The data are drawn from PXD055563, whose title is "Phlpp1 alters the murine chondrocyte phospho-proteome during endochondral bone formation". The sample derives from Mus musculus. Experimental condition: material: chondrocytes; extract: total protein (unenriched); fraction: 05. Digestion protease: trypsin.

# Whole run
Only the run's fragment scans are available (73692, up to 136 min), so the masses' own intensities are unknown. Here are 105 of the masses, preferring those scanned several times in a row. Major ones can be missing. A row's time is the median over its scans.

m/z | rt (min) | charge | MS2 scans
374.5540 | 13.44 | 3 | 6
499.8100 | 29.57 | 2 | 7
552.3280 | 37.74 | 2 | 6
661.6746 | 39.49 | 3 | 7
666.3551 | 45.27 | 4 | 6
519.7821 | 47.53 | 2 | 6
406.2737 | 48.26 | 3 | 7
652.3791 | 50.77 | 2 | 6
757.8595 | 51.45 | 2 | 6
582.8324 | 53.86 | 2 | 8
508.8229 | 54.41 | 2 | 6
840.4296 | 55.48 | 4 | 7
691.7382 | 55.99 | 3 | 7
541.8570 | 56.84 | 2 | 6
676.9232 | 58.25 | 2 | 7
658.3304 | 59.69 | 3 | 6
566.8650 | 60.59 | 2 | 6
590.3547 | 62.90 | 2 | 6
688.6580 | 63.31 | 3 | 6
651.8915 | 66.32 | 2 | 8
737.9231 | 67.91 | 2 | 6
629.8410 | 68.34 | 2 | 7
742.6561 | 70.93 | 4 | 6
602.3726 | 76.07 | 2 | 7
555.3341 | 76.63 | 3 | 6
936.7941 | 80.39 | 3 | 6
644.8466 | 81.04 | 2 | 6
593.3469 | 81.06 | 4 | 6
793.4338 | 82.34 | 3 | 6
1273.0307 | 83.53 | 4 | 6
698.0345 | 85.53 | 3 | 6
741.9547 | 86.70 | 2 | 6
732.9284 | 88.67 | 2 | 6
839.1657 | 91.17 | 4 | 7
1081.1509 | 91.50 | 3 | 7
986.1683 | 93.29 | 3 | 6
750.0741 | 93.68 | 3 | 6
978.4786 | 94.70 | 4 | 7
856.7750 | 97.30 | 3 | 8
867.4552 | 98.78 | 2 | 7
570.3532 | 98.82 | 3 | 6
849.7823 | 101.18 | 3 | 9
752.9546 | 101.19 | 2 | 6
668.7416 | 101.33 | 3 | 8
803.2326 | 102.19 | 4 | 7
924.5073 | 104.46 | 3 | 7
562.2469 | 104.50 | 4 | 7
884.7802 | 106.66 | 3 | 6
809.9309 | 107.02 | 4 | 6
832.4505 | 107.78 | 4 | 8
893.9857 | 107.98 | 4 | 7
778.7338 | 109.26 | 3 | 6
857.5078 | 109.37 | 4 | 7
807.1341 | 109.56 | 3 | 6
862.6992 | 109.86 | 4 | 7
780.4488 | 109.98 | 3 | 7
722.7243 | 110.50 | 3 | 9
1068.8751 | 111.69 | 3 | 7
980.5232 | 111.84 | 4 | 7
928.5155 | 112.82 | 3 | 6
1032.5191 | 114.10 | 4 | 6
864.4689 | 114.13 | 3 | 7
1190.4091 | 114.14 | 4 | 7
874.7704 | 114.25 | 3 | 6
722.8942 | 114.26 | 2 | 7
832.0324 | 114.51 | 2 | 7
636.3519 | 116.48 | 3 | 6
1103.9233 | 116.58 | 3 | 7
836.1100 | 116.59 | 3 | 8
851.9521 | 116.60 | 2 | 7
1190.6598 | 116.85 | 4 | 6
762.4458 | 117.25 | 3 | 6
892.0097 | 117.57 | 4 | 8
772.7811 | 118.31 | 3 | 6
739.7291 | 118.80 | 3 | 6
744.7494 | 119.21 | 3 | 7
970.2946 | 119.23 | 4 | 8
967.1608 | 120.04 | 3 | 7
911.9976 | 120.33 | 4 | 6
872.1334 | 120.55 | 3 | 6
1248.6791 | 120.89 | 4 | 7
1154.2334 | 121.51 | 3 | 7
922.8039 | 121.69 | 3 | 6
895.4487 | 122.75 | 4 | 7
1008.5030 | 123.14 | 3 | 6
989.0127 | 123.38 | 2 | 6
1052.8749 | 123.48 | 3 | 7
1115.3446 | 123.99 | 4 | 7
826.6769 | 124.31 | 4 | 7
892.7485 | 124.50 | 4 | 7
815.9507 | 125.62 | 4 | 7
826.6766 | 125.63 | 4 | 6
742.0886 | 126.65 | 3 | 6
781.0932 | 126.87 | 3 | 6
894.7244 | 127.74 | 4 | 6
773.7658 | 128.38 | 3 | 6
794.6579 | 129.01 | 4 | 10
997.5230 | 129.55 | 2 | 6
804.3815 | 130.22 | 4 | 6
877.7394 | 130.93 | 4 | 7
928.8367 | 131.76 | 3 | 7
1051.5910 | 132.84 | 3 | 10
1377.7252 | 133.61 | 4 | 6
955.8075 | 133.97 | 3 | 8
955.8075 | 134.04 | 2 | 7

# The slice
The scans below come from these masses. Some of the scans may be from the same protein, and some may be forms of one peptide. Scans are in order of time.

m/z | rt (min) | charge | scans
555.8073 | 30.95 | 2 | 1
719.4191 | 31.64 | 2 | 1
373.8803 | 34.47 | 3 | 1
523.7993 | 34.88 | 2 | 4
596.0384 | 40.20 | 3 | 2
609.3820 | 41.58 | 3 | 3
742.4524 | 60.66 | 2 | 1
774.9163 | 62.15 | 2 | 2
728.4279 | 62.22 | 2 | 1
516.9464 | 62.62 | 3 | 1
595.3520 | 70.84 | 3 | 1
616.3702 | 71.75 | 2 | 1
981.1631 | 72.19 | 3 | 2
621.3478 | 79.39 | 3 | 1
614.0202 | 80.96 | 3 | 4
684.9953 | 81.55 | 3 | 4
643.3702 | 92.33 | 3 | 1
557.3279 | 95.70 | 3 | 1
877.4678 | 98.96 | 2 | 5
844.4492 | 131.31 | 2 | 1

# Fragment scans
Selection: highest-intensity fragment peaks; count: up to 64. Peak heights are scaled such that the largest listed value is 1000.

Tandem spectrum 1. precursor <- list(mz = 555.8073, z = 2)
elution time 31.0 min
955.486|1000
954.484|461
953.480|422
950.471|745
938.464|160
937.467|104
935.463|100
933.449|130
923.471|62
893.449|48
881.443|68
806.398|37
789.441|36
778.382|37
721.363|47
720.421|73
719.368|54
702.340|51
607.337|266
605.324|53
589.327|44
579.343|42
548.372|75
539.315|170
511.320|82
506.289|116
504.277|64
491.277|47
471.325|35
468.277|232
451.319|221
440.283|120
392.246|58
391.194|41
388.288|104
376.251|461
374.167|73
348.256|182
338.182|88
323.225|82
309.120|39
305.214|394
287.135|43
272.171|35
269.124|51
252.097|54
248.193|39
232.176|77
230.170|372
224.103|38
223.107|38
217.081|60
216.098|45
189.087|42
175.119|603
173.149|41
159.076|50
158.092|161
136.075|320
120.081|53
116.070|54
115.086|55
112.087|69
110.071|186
Fragment annotation: y1 +R 175.119, y3 +SE 391.194, y4 +L 504.277, y5 +T 605.324, y6 +N 719.368, b1 +(tmtpro)-S 392.246, b2 +N 506.289, b3 +T 607.337, b4 +L 720.421, y1-17 158.092, y2-17 287.135, y3-17 374.167, y6-17 702.340, b3-18 589.327, b5-18 789.441, a3 579.343, imm(R-17) 112.087, intact tag 305.214
Peptide: (tmtpro)-SNTLSER, fairly high, 90%; else (tmtpro)-SNTISER, very low, 5%
These differ only by I and L, which have the same mass.
Protein: Synergin gamma (Synrg, Q5SV85) (or a close relative)

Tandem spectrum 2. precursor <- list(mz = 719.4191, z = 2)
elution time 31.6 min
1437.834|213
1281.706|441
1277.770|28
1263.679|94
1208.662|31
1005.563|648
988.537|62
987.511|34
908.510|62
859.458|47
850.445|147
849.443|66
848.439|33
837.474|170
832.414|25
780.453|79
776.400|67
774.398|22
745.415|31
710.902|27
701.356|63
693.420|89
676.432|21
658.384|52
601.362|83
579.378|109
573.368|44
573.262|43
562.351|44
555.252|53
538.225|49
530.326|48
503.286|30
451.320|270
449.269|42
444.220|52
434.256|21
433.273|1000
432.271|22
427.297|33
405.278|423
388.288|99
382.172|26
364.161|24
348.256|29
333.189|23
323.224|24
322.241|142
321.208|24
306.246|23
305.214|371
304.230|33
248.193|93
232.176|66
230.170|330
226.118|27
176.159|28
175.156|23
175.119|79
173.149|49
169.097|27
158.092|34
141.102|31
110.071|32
Fragment annotation: y1 +K(tmtpro) 451.320, y2 +Q 579.378, y3 +N 693.420, y4 +S 780.453, y5 +G 837.474, y6 +A 908.510, y7 +P 1005.563, y7^2 503.286, b1 +(tmtpro)-Q 433.273, b2 +P 530.326, b3 +A 601.362, b4 +G 658.384, b5 +S 745.415, b6 +N 859.458, b7 +Q 987.511, y2-17 562.351, y7-17 988.537, a1 405.278, a3 573.368, p-17^2 710.902, p 1437.834, PA-28 internal 141.102, PA internal 169.097, PAG internal 226.118, PAGSNQ internal 555.252, intact tag 305.214
Peptide: (tmtpro)-QPAGSNQK(tmtpro), high, 99%
Protein: Nucleolar and coiled-body phosphoprotein 1 (Nolc1, E9Q5C9)

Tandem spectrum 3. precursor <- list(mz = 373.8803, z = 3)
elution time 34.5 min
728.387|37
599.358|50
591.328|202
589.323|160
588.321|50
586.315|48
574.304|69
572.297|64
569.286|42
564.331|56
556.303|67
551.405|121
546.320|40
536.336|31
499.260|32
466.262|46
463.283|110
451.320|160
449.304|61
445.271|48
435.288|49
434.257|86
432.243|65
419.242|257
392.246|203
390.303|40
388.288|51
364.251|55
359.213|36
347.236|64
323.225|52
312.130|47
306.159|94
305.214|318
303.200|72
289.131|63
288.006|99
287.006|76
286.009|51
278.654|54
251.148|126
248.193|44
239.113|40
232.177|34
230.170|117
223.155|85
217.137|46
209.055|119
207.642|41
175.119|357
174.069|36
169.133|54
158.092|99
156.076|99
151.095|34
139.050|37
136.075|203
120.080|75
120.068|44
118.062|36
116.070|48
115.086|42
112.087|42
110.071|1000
Fragment annotation: y1 +R 175.119, y2 +M 306.159, y3 +L 419.242, y4 +H 556.303, y4^2 278.654, y6 +AT 728.387, b1 +(tmtpro)-S 392.246, b2 +A 463.283, b3 +T 564.331, y1-17 158.092, y2-17 289.131, b2-18 445.271, b3-18 546.320, a1 364.251, a2 435.288, a3 536.336, HL-28 internal 223.155, TH internal 239.113, HL internal 251.148, imm(H) 110.071, imm(R-17) 112.087, intact tag 305.214
Peptide: (tmtpro)-SATHLMR, high, 99%
Protein: Annexin A8 (Anxa8, O35640)

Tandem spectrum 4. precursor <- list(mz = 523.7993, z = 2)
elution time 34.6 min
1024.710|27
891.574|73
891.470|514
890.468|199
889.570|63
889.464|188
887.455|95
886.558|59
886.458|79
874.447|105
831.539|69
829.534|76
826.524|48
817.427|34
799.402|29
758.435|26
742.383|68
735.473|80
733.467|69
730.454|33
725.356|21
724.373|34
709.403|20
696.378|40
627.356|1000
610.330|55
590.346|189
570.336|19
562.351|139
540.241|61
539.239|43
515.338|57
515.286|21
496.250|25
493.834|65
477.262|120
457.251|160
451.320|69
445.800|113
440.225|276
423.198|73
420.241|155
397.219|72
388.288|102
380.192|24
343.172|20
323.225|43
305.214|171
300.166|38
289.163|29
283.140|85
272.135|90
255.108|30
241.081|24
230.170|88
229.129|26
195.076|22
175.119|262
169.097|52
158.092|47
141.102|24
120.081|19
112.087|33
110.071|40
Fragment annotation: y1 +R 175.119, y4 +QGP 457.251, y4^2 229.129, y5 +L 570.336, y6 +G 627.356, b1 +(tmtpro)-D 420.241, b2 +G 477.262, b3 +L 590.346, y1-17 158.092, y4-17 440.225, y6-17 610.330, a3 562.351, p-17^2 515.286, QGP internal 283.140, imm(R-17) 112.087, intact tag 305.214
Peptide: (tmtpro)-DGLQGPR, medium, 70%
Protein: Multiple epidermal growth factor-like domains protein 8 (Megf8, P60882) (or a close relative), if the peptide is right

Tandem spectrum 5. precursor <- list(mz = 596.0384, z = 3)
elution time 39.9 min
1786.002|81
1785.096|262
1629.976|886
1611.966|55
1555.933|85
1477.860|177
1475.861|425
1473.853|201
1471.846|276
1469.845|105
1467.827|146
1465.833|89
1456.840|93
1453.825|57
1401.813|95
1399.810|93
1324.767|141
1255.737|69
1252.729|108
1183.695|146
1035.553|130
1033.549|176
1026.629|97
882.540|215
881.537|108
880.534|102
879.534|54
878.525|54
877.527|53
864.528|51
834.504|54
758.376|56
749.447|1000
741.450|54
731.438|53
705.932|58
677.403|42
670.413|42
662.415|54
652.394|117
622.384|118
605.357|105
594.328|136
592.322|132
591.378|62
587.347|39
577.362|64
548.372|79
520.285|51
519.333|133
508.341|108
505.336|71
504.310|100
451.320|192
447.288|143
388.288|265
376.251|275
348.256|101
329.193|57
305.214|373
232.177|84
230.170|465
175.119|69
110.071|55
Fragment annotation: y1 +K(tmtpro) 451.320, y2 +G 508.341, y4 +GS 652.394, y5 +P 749.447, y6^2 +K(tmtpro) 591.378, y8^2 +GT 670.413, y9^2 +A 705.932, b1 +(tmtpro)-A 376.251, b2 +A 447.288, b3 +G 504.310, b4 +T 605.357, b5^2 +K(tmtpro) 519.333, y3-18 577.362, y5-18 731.438, b4-18 587.347, a1 348.256, AGTK(tmtpro) internal 662.415, intact tag 305.214
Peptide: (tmtpro)-AAGTK(tmtpro)PGSGK(tmtpro), high, 99%
Protein: Nucleolar and coiled-body phosphoprotein 1 (Nolc1, E9Q5C9)

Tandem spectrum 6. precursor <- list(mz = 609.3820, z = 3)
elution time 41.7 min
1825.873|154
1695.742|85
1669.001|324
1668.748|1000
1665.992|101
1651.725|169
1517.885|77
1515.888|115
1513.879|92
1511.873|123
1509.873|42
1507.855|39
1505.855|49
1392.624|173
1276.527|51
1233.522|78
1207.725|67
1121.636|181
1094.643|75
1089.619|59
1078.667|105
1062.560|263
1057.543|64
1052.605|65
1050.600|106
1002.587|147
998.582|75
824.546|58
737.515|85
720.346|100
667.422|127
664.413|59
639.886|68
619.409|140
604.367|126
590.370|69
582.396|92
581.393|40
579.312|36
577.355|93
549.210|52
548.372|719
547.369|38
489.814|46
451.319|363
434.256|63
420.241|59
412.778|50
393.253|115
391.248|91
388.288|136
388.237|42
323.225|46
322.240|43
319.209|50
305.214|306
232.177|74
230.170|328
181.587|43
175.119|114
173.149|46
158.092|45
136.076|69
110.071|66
Fragment annotation: y1 +K(tmtpro) 451.319, y2 +P 548.372, y3 +A 619.409, y7 1002.587, y8 +S 1089.619, b1 +(tmtpro)-K(tmtpro) 737.515, b2 +S 824.546, b2^2 412.778, b4^2 +PG 489.814, b6 +TQ 1207.725, b6^2 604.367, b7^2 +A 639.886, intact tag 305.214
Peptide: (tmtpro)-K(tmtpro)SPGTQAPK(tmtpro), high, 99%
Protein: Nucleolar and coiled-body phosphoprotein 1 (Nolc1, E9Q5C9)

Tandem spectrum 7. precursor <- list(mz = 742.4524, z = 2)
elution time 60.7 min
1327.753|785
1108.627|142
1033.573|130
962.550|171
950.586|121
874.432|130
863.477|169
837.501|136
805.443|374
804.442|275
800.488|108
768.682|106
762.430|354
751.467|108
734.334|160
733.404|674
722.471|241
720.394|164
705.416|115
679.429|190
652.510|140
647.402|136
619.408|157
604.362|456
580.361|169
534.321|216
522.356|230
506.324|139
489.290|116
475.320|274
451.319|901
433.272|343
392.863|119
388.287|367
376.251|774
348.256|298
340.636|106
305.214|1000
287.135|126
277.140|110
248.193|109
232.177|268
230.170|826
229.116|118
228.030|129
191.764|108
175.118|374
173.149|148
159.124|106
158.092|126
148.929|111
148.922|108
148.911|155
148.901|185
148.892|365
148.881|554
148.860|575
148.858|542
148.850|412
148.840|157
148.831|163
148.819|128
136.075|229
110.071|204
Fragment annotation: y1 +K(tmtpro) 451.319, y2 +A 522.356, y4 +TV 722.471, y5 +D 837.501, y6 +L 950.586, b1 +(tmtpro)-Q 433.272, b2 +T 534.321, b3 +L 647.402, b4 +D 762.430, b5 +T 863.477, b6 +V 962.550, b7 +A 1033.573, a2 506.324, a3 619.408, intact tag 305.214
Peptide: (tmtpro)-QTLDTVAK(tmtpro), high, 99%
Protein: Proliferation marker protein Ki-67 (Mki67, E9PVX6)
Apparently also in the isolation window: (tmtpro)-AVEEAVEK(tmtpro)/2 at m/z 741.94, with b2 475.320, y2 580.361, b3 604.362, y3 679.429, b4 733.404, b5 804.442

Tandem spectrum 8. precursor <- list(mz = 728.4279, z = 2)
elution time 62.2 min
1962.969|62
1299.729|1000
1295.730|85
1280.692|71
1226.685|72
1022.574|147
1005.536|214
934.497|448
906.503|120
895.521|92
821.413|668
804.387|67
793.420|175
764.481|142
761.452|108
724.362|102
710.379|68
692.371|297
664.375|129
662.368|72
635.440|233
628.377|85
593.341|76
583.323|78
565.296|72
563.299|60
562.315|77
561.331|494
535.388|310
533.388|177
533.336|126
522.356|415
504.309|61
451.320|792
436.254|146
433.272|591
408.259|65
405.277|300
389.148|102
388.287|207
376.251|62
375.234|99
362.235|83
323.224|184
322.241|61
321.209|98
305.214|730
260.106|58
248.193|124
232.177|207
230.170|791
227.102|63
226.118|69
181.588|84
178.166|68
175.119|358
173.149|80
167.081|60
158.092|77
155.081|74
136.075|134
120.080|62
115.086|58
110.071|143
Fragment annotation: y1 +K(tmtpro) 451.320, y2 +A 522.356, y3 +L 635.440, y4 +E 764.481, y5 +M 895.521, b1 +(tmtpro)-Q 433.272, b2 +Q 561.331, b3 +M 692.371, b4 +E 821.413, b5 +L 934.497, b6 +A 1005.536, b4-17 804.387, a1 405.277, a2 533.336, a3 664.375, a4 793.420, a5 906.503, QM internal 260.106, QME internal 389.148, intact tag 305.214
Peptide: (tmtpro)-QQMELAK(tmtpro), high, 99%
Protein: Transcription factor SOX-5 (Sox5, P35710)

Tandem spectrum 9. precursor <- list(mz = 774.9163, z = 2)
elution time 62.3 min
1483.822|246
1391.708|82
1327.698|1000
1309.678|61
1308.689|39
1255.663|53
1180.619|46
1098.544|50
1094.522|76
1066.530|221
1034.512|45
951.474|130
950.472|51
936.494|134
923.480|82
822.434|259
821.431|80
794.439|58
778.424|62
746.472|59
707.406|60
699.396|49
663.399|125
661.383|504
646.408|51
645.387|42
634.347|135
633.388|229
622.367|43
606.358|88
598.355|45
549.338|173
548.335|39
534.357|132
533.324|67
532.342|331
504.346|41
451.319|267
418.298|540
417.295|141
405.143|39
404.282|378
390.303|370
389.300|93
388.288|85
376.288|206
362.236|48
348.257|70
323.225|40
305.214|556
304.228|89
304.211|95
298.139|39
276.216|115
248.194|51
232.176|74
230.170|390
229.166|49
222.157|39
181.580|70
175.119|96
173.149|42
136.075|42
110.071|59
Fragment annotation: y1 +K(tmtpro) 451.319, y2 +M(ox) 598.355, b1 +(tmtpro)-I 418.298, b2 +M 549.338, b3 +G 606.358, b4 +T 707.406, b5 +D 822.434, b6 +E 951.474, y2-64 534.357, y3-64 663.399, y4-64 778.424, y6-64 936.494, b7-64 1034.512, a1 390.303, a5 794.439, a6 923.480, MGTD internal 405.143, intact tag 305.214
Peptide: (tmtpro)-IMGTDEM(ox)K(tmtpro), high, 99%
Protein: Annexin A8 (Anxa8, O35640)

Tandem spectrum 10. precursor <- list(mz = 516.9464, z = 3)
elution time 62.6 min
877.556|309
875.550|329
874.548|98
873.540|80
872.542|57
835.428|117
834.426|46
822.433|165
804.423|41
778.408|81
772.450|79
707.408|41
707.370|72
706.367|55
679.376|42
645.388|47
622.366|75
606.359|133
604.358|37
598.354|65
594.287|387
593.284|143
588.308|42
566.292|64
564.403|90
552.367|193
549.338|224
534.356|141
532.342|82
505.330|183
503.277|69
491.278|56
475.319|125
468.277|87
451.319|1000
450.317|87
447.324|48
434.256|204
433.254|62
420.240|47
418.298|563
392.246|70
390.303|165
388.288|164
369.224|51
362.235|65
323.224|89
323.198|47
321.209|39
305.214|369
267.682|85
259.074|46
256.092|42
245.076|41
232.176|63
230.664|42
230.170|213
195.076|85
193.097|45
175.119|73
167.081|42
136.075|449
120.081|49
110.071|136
Same neutral mass as scan 9, in a different charge state and at about the same time. Recurring here: that scan's b1, b2, b3, b4, b5, y1 and y2.
Fragment annotation: y1 +K(tmtpro) 451.319, y2 +M(ox) 598.354, b1 +(tmtpro)-I 418.298, b2 +M 549.338, b3 +G 606.359, b4 +T 707.408, b5 +D 822.433, y2-64 534.356, b5-18 804.423, a1 390.303, intact tag 305.214
Peptide: (tmtpro)-IMGTDEM(ox)K(tmtpro), high, 99%
Protein: Annexin A8 (Anxa8, O35640)

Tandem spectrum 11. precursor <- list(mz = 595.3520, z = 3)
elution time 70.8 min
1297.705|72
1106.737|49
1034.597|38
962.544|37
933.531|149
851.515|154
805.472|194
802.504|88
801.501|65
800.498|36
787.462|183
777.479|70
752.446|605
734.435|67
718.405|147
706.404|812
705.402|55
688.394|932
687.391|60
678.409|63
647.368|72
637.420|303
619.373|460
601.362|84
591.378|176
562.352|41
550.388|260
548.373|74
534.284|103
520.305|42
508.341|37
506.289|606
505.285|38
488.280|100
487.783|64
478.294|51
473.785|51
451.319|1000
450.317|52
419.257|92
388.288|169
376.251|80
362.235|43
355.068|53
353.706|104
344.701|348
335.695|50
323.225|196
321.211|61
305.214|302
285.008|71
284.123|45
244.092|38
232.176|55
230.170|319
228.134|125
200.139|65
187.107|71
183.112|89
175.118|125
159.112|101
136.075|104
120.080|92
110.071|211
Fragment annotation: y1 +K(tmtpro) 451.319, y2 +V 550.388, y3 +S 637.420, y4 +N(deam) 752.446, y5 +V 851.515, b1 +(tmtpro)-G 362.235, b2 +G 419.257, b3 +S 506.289, b4 +I 619.373, b5 +S 706.404, b6 +V 805.472, b7 +Q 933.531, y4-18 734.435, y6-17 962.544, b3-18 488.280, b4-18 601.362, b5-18 688.394, b6-18 787.462, a3 478.294, a4 591.378, a5 678.409, a6 777.479, SV-28 internal 159.112, SV internal 187.107, VQ-28 internal 200.139, VQ internal 228.134, intact tag 305.214
Peptide: (tmtpro)-GGSISVQVN(deam)SVK(tmtpro), high, 99%
Protein: Nucleolar and coiled-body phosphoprotein 1 (Nolc1, E9Q5C9)

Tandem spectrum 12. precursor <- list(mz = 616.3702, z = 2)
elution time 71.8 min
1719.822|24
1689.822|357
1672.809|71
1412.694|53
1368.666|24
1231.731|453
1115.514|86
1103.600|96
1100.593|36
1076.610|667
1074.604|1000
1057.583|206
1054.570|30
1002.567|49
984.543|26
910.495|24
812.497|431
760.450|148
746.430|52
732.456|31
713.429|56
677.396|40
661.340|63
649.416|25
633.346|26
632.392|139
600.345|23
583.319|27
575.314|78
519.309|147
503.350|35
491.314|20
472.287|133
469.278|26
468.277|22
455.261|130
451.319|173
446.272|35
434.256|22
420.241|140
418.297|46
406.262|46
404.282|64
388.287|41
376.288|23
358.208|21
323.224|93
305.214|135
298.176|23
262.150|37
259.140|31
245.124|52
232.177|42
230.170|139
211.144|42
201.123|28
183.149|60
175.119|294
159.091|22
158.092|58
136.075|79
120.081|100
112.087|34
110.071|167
Fragment annotation: y1 +R 175.119, y2 +S 262.150, y4 +PL 472.287, y5 +Q 600.345, y6 +L 713.429, y7 +V 812.497, b1 +(tmtpro)-D 420.241, b2 +V 519.309, b3 +L 632.392, b4 +Q 760.450, y1-17 158.092, y2-17 245.124, y3-17 358.208, y4-17 455.261, y5-17 583.319, a2 491.314, a4 732.456, p 1231.731, PLS internal 298.176, imm(R-17) 112.087, intact tag 305.214
Peptide: (tmtpro)-DVLQPLSR, high, 99%
Protein: SH3 domain-binding protein 1 (Sh3bp1, A2A5V2)

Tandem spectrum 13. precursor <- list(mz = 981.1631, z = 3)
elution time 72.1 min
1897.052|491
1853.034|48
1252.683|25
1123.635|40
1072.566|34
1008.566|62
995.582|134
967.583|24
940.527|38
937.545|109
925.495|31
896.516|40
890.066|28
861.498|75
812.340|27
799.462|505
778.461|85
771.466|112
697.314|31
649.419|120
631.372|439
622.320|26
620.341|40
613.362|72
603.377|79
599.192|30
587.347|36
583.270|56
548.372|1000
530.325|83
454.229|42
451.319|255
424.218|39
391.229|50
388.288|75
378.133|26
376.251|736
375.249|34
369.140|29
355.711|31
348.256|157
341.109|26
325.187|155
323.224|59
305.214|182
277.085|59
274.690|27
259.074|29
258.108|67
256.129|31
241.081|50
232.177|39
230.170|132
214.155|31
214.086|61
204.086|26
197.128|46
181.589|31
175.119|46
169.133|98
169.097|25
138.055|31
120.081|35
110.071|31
Fragment annotation: y1 +K(tmtpro) 451.319, y2 +P 548.372, y2^2 274.690, y3 +T 649.419, y4 +E 778.461, y5 +M(ox) 925.495, y6 +F 1072.566, b1 +(tmtpro)-A 376.251, b3 +PG 530.325, b4 +T 631.372, b6 +PA 799.462, b7 +P 896.516, b8 +V 995.582, b9 +Q 1123.635, b10 +E 1252.683, y5-64 861.498, y6-64 1008.566, b4-18 613.362, a1 348.256, a4 603.377, a6 771.466, a8 967.583, PA internal 169.097, PV-28 internal 169.133, PV internal 197.128, PGT internal 256.129, QE internal 258.108, M(ox)E-18 internal 259.074, M(ox)E internal 277.085, PVQ internal 325.187, M(ox)ET internal 378.133, PGTPA internal 424.218, PVQE internal 454.229, PVQEE internal 583.270, PAPVQE internal 622.320, PVQEEN internal 697.314, imm(F) 120.081, intact tag 305.214
Peptide: (tmtpro)-APGTPAPVQEENDSTAFM(ox)ETPK(tmtpro), high, 99%
Protein: Proliferation marker protein Ki-67 (Mki67, E9PVX6)

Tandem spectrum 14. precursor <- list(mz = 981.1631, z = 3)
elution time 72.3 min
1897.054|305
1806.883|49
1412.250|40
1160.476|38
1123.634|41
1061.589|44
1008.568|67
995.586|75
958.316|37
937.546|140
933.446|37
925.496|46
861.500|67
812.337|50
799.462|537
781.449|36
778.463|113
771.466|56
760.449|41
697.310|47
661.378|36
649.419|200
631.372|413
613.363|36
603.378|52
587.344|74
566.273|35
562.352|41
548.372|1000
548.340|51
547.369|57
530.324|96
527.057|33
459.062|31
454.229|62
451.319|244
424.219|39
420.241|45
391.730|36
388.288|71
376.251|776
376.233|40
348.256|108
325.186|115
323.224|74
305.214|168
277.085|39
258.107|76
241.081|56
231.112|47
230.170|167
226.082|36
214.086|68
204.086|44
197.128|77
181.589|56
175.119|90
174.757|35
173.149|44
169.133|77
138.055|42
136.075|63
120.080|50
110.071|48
The same precursor as scan 13 and at about the same time. Shared peaks include that scan's b6, b8, b9, y1, y2, y3, y4 and y5.
Fragment annotation: y1 +K(tmtpro) 451.319, y2 +P 548.372, y3 +T 649.419, y4 +E 778.463, y5 +M(ox) 925.496, b1 +(tmtpro)-A 376.251, b3 +PG 530.324, b4 +T 631.372, b6 +PA 799.462, b8 +PV 995.586, b9 +Q 1123.634, y4-18 760.449, y5-64 861.500, y6-64 1008.568, b4-18 613.363, b6-18 781.449, a1 348.256, a4 603.378, a6 771.466, PV-28 internal 169.133, PV internal 197.128, QE internal 258.107, M(ox)E internal 277.085, PVQ internal 325.186, PGTPA internal 424.219, PVQE internal 454.229, PVQEEN internal 697.310, imm(F) 120.080, intact tag 305.214
Peptide: (tmtpro)-APGTPAPVQEENDSTAFM(ox)ETPK(tmtpro), high, 99%
Protein: Proliferation marker protein Ki-67 (Mki67, E9PVX6)

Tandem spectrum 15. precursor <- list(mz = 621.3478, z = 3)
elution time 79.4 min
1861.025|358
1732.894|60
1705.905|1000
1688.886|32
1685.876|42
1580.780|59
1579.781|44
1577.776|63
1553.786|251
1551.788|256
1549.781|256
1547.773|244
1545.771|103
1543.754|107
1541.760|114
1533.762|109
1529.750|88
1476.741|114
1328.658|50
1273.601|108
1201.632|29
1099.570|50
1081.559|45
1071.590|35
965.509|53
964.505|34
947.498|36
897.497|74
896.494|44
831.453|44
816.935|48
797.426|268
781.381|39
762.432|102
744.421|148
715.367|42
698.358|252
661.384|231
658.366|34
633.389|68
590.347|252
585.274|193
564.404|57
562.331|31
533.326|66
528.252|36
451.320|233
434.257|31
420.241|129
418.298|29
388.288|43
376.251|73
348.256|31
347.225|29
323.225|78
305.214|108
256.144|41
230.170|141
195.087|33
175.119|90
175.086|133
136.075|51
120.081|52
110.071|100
Fragment annotation: y1 +K(tmtpro) 451.320, y8 1201.632, b1 +(tmtpro)-A 376.251, b2 +W 562.331, a1 348.256, intact tag 305.214
Peptide: (tmtpro)-AWVEQEGVSVK(tmtpro) plus a sodium ion in place of a proton (+21.982 Da), site not determined, very low, 25%
Protein: Annexin A8 (Anxa8, O35640), if the peptide is right

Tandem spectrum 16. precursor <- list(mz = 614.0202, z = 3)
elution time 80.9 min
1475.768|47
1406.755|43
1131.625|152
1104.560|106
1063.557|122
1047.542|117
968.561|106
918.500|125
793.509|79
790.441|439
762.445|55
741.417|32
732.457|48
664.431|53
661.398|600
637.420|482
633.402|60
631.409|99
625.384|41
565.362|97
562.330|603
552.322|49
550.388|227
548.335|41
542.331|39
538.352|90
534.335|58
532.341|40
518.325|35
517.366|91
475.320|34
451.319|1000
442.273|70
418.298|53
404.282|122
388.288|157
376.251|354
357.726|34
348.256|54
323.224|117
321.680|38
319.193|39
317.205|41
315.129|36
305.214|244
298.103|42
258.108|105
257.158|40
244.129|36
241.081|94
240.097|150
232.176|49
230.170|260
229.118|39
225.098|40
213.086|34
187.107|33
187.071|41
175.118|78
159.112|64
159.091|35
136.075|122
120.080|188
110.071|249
Fragment annotation: y1 +K(tmtpro) 451.319, y2 +V 550.388, y3 +S 637.420, y5 +GV 793.509, b1 +(tmtpro)-A 376.251, b2 +W 562.330, b3 +V 661.398, b4 +E 790.441, b5 +Q 918.500, b6 +E 1047.542, b7 +G 1104.560, a1 348.256, a2 534.335, a3 633.402, a4 762.445, VS-28 internal 159.112, EG internal 187.071, VS internal 187.107, VE internal 229.118, EQ-18 internal 240.097, GVS internal 244.129, EQ internal 258.108, QEG internal 315.129, imm(W) 159.091, intact tag 305.214
Peptide: (tmtpro)-AWVEQEGVSVK(tmtpro), high, 99%
Protein: Annexin A8 (Anxa8, O35640)

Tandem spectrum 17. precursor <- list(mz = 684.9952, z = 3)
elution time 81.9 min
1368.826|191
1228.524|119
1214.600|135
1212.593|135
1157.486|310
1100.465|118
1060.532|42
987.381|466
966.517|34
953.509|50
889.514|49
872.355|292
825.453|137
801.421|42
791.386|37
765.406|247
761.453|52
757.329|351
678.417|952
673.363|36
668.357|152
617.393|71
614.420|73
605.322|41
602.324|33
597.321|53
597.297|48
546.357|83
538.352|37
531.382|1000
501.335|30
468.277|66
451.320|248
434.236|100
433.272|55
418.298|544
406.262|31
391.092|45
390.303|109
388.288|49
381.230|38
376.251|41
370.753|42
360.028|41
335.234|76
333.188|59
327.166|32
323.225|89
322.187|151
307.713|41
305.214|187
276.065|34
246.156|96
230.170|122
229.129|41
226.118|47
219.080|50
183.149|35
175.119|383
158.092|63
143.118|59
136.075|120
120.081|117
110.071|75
Fragment annotation: y1 +R 175.119, y2 +A 246.156, y3 +S 333.188, y4 +T 434.236, y5 +Y 597.297, y6 +C(cam) 757.329, y7 +D 872.355, y8 +D 987.381, y9 +I 1100.465, y10 +G 1157.486, y11 +A 1228.524, b1 +(tmtpro)-L 418.298, b2 +L 531.382, b3 +M(ox) 678.417, b4 +M(ox) 825.453, b6 +AG 953.509, y1-17 158.092, y2-17 229.129, b3-64 614.420, b4-64 761.453, b6-64 889.514, a1 390.303, M(ox)A internal 219.080, DC(cam) internal 276.065, DDC(cam) internal 391.092, imm(Y) 136.075, intact tag 305.214
Peptide: (tmtpro)-LLM(ox)M(ox)AGIDDC(cam)YTSAR, high, 99%
Protein: Small ribosomal subunit protein uS5 (Rps2, P25444)

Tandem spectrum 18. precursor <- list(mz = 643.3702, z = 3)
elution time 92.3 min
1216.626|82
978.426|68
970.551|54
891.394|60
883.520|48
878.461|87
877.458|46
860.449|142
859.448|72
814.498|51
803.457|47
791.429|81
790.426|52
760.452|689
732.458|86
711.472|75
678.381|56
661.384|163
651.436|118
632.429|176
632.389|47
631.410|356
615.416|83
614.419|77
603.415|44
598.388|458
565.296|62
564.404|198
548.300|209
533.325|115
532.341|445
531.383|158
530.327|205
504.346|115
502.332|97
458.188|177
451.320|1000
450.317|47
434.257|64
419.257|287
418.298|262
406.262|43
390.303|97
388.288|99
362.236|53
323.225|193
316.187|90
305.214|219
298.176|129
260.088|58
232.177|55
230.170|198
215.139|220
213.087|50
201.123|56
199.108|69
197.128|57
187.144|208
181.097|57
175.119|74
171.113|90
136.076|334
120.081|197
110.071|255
Fragment annotation: y1 +K(tmtpro) 451.320, y2 +F 598.388, y3 +L 711.472, y5 +GD 883.520, y6 +S 970.551, b1 +(tmtpro)-N 419.257, b2 +I 532.341, b3 +V 631.410, b4 +E 760.452, a2 504.346, a3 603.415, a4 732.458, SGD internal 260.088, PTSGD internal 458.188, imm(F) 120.081, intact tag 305.214
Peptide: (tmtpro)-NIVEPTSGDLFK(tmtpro), high, 99%
Protein: Proliferation marker protein Ki-67 (Mki67, E9PVX6)

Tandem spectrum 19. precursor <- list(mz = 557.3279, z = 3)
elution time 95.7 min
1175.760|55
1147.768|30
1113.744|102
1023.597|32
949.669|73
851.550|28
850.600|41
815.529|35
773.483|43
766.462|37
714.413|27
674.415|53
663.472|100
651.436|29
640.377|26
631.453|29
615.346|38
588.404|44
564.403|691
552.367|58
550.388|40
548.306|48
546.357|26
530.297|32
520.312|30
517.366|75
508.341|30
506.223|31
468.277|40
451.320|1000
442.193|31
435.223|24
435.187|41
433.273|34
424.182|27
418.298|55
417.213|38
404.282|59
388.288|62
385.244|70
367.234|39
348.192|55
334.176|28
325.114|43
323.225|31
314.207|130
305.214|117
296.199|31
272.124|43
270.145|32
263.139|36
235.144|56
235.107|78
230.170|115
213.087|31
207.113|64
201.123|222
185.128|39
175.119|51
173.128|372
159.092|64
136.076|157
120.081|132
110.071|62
Fragment annotation: y1 +K(tmtpro) 451.320, y2 +L 564.403, y3 +V 663.472, y5 +ST 851.550, y7 +GD 1023.597, b2 +SL 201.123, b3 +I 314.207, b4 +A 385.244, b5 +Y 548.306, b3-18 296.199, b4-18 367.234, b5-18 530.297, a2 173.128, a5 520.312, IA internal 185.128, AY-28 internal 207.113, AY internal 235.107, YV-28 internal 235.144, YV internal 263.139, VGD internal 272.124, AYV internal 334.176, IAY internal 348.192, YVGD internal 435.187, imm(Y) 136.076, intact tag 305.214
Peptide: SLIAYVGDSTVLK(tmtpro), high, 99%
Protein: Embigin (Emb, P21995)

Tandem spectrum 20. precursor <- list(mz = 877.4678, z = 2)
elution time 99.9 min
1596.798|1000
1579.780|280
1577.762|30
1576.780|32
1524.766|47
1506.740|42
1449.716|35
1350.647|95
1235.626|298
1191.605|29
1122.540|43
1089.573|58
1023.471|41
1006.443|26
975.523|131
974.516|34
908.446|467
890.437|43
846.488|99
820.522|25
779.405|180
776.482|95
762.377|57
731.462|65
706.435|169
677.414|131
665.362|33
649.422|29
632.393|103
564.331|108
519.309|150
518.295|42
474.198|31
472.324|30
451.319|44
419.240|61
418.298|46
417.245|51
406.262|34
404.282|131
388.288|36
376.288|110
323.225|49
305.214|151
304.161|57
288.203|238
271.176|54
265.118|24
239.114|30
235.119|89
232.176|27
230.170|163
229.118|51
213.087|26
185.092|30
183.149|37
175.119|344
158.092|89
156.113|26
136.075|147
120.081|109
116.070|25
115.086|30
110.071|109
Fragment annotation: y1 +R 175.119, y2 +L 288.203, y3 +E 417.245, y4 +T 518.295, y5 +F 665.362, y6 +N 779.405, y7 +E 908.446, y8 +D 1023.471, y9 +V 1122.540, y10 +L 1235.626, y11 +D 1350.647, b1 +(tmtpro)-V 404.282, b2 +D 519.309, b3 +L 632.393, b4 +V 731.462, b5 +D 846.488, b6 +E 975.523, b7 +N 1089.573, y1-17 158.092, y2-17 271.176, y6-17 762.377, y7-18 890.437, y8-17 1006.443, b10-17 1449.716, a1 376.288, DL internal 229.118, imm(F) 120.081, intact tag 305.214
Peptide: (tmtpro)-VDLVDENFTELR, high, 99%
Protein: Ubiquitin-conjugating enzyme E2 K (Ube2k, P61087)

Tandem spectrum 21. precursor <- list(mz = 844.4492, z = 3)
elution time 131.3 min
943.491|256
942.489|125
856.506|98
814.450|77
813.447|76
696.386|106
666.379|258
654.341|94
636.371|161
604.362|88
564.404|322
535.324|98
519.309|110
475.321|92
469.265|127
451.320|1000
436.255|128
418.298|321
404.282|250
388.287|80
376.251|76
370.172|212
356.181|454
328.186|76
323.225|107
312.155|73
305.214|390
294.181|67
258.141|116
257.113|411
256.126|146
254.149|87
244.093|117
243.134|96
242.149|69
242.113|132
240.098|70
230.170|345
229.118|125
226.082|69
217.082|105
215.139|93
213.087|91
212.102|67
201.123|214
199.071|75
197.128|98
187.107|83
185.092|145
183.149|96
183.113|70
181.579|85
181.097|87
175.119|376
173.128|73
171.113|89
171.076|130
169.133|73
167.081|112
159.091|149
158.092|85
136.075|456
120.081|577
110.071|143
Fragment annotation: -
Peptide: no confident match

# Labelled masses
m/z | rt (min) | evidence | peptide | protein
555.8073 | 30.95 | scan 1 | (tmtpro)-SNTLSER | Synrg (or a close relative)
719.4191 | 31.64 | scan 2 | (tmtpro)-QPAGSNQK(tmtpro) | Nolc1
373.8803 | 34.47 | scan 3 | (tmtpro)-SATHLMR | Anxa8
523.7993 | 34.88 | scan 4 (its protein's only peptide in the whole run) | (tmtpro)-DGLQGPR (uncertain) | Megf8 (or a close relative), if the peptide is right (rests on one peptide)
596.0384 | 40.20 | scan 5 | (tmtpro)-AAGTK(tmtpro)PGSGK(tmtpro) | Nolc1
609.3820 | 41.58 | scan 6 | (tmtpro)-K(tmtpro)SPGTQAPK(tmtpro) | Nolc1
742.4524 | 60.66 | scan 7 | (tmtpro)-QTLDTVAK(tmtpro) | Mki67
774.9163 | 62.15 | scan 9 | (tmtpro)-IMGTDEM(ox)K(tmtpro) | Anxa8
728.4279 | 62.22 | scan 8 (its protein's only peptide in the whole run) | (tmtpro)-QQMELAK(tmtpro) | Sox5 (rests on one peptide)
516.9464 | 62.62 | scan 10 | (tmtpro)-IMGTDEM(ox)K(tmtpro) | Anxa8
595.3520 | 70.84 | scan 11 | (tmtpro)-GGSISVQVN(deam)SVK(tmtpro) | Nolc1
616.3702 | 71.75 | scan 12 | (tmtpro)-DVLQPLSR | Sh3bp1
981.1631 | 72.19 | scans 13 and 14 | (tmtpro)-APGTPAPVQEENDSTAFM(ox)ETPK(tmtpro) | Mki67
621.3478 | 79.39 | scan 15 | (tmtpro)-AWVEQEGVSVK(tmtpro) + a sodium ion in place of a proton (+21.982 Da) (site open) (only a guess) | Anxa8, if the peptide is right
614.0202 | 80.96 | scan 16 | (tmtpro)-AWVEQEGVSVK(tmtpro) | Anxa8
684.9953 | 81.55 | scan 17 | (tmtpro)-LLM(ox)M(ox)AGIDDC(cam)YTSAR | Rps2
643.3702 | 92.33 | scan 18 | (tmtpro)-NIVEPTSGDLFK(tmtpro) | Mki67
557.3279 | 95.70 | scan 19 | SLIAYVGDSTVLK(tmtpro) | Emb
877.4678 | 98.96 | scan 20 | (tmtpro)-VDLVDENFTELR | Ube2k
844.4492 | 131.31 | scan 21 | unknown | -

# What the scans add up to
- Scans 2, 5, 6 and 11: 4 peptides of Nucleolar and coiled-body phosphoprotein 1 (Nolc1, E9Q5C9). These scans cover residues 311-319, 414-421, 578-587 and 687-698 of its 702 residues.
- Scans 3, 9, 10 and 16: 3 peptides of Annexin A8 (Anxa8, O35640). These scans cover residues 6-16, 193-200 and 209-215 of its 327 residues. Scan 15 may belong here too.
- Scans 7, 13, 14 and 18: 3 peptides of Proliferation marker protein Ki-67 (Mki67, E9PVX6). These scans cover residues 187-198, 1156-1177 and 2833-2840 of its 3177 residues.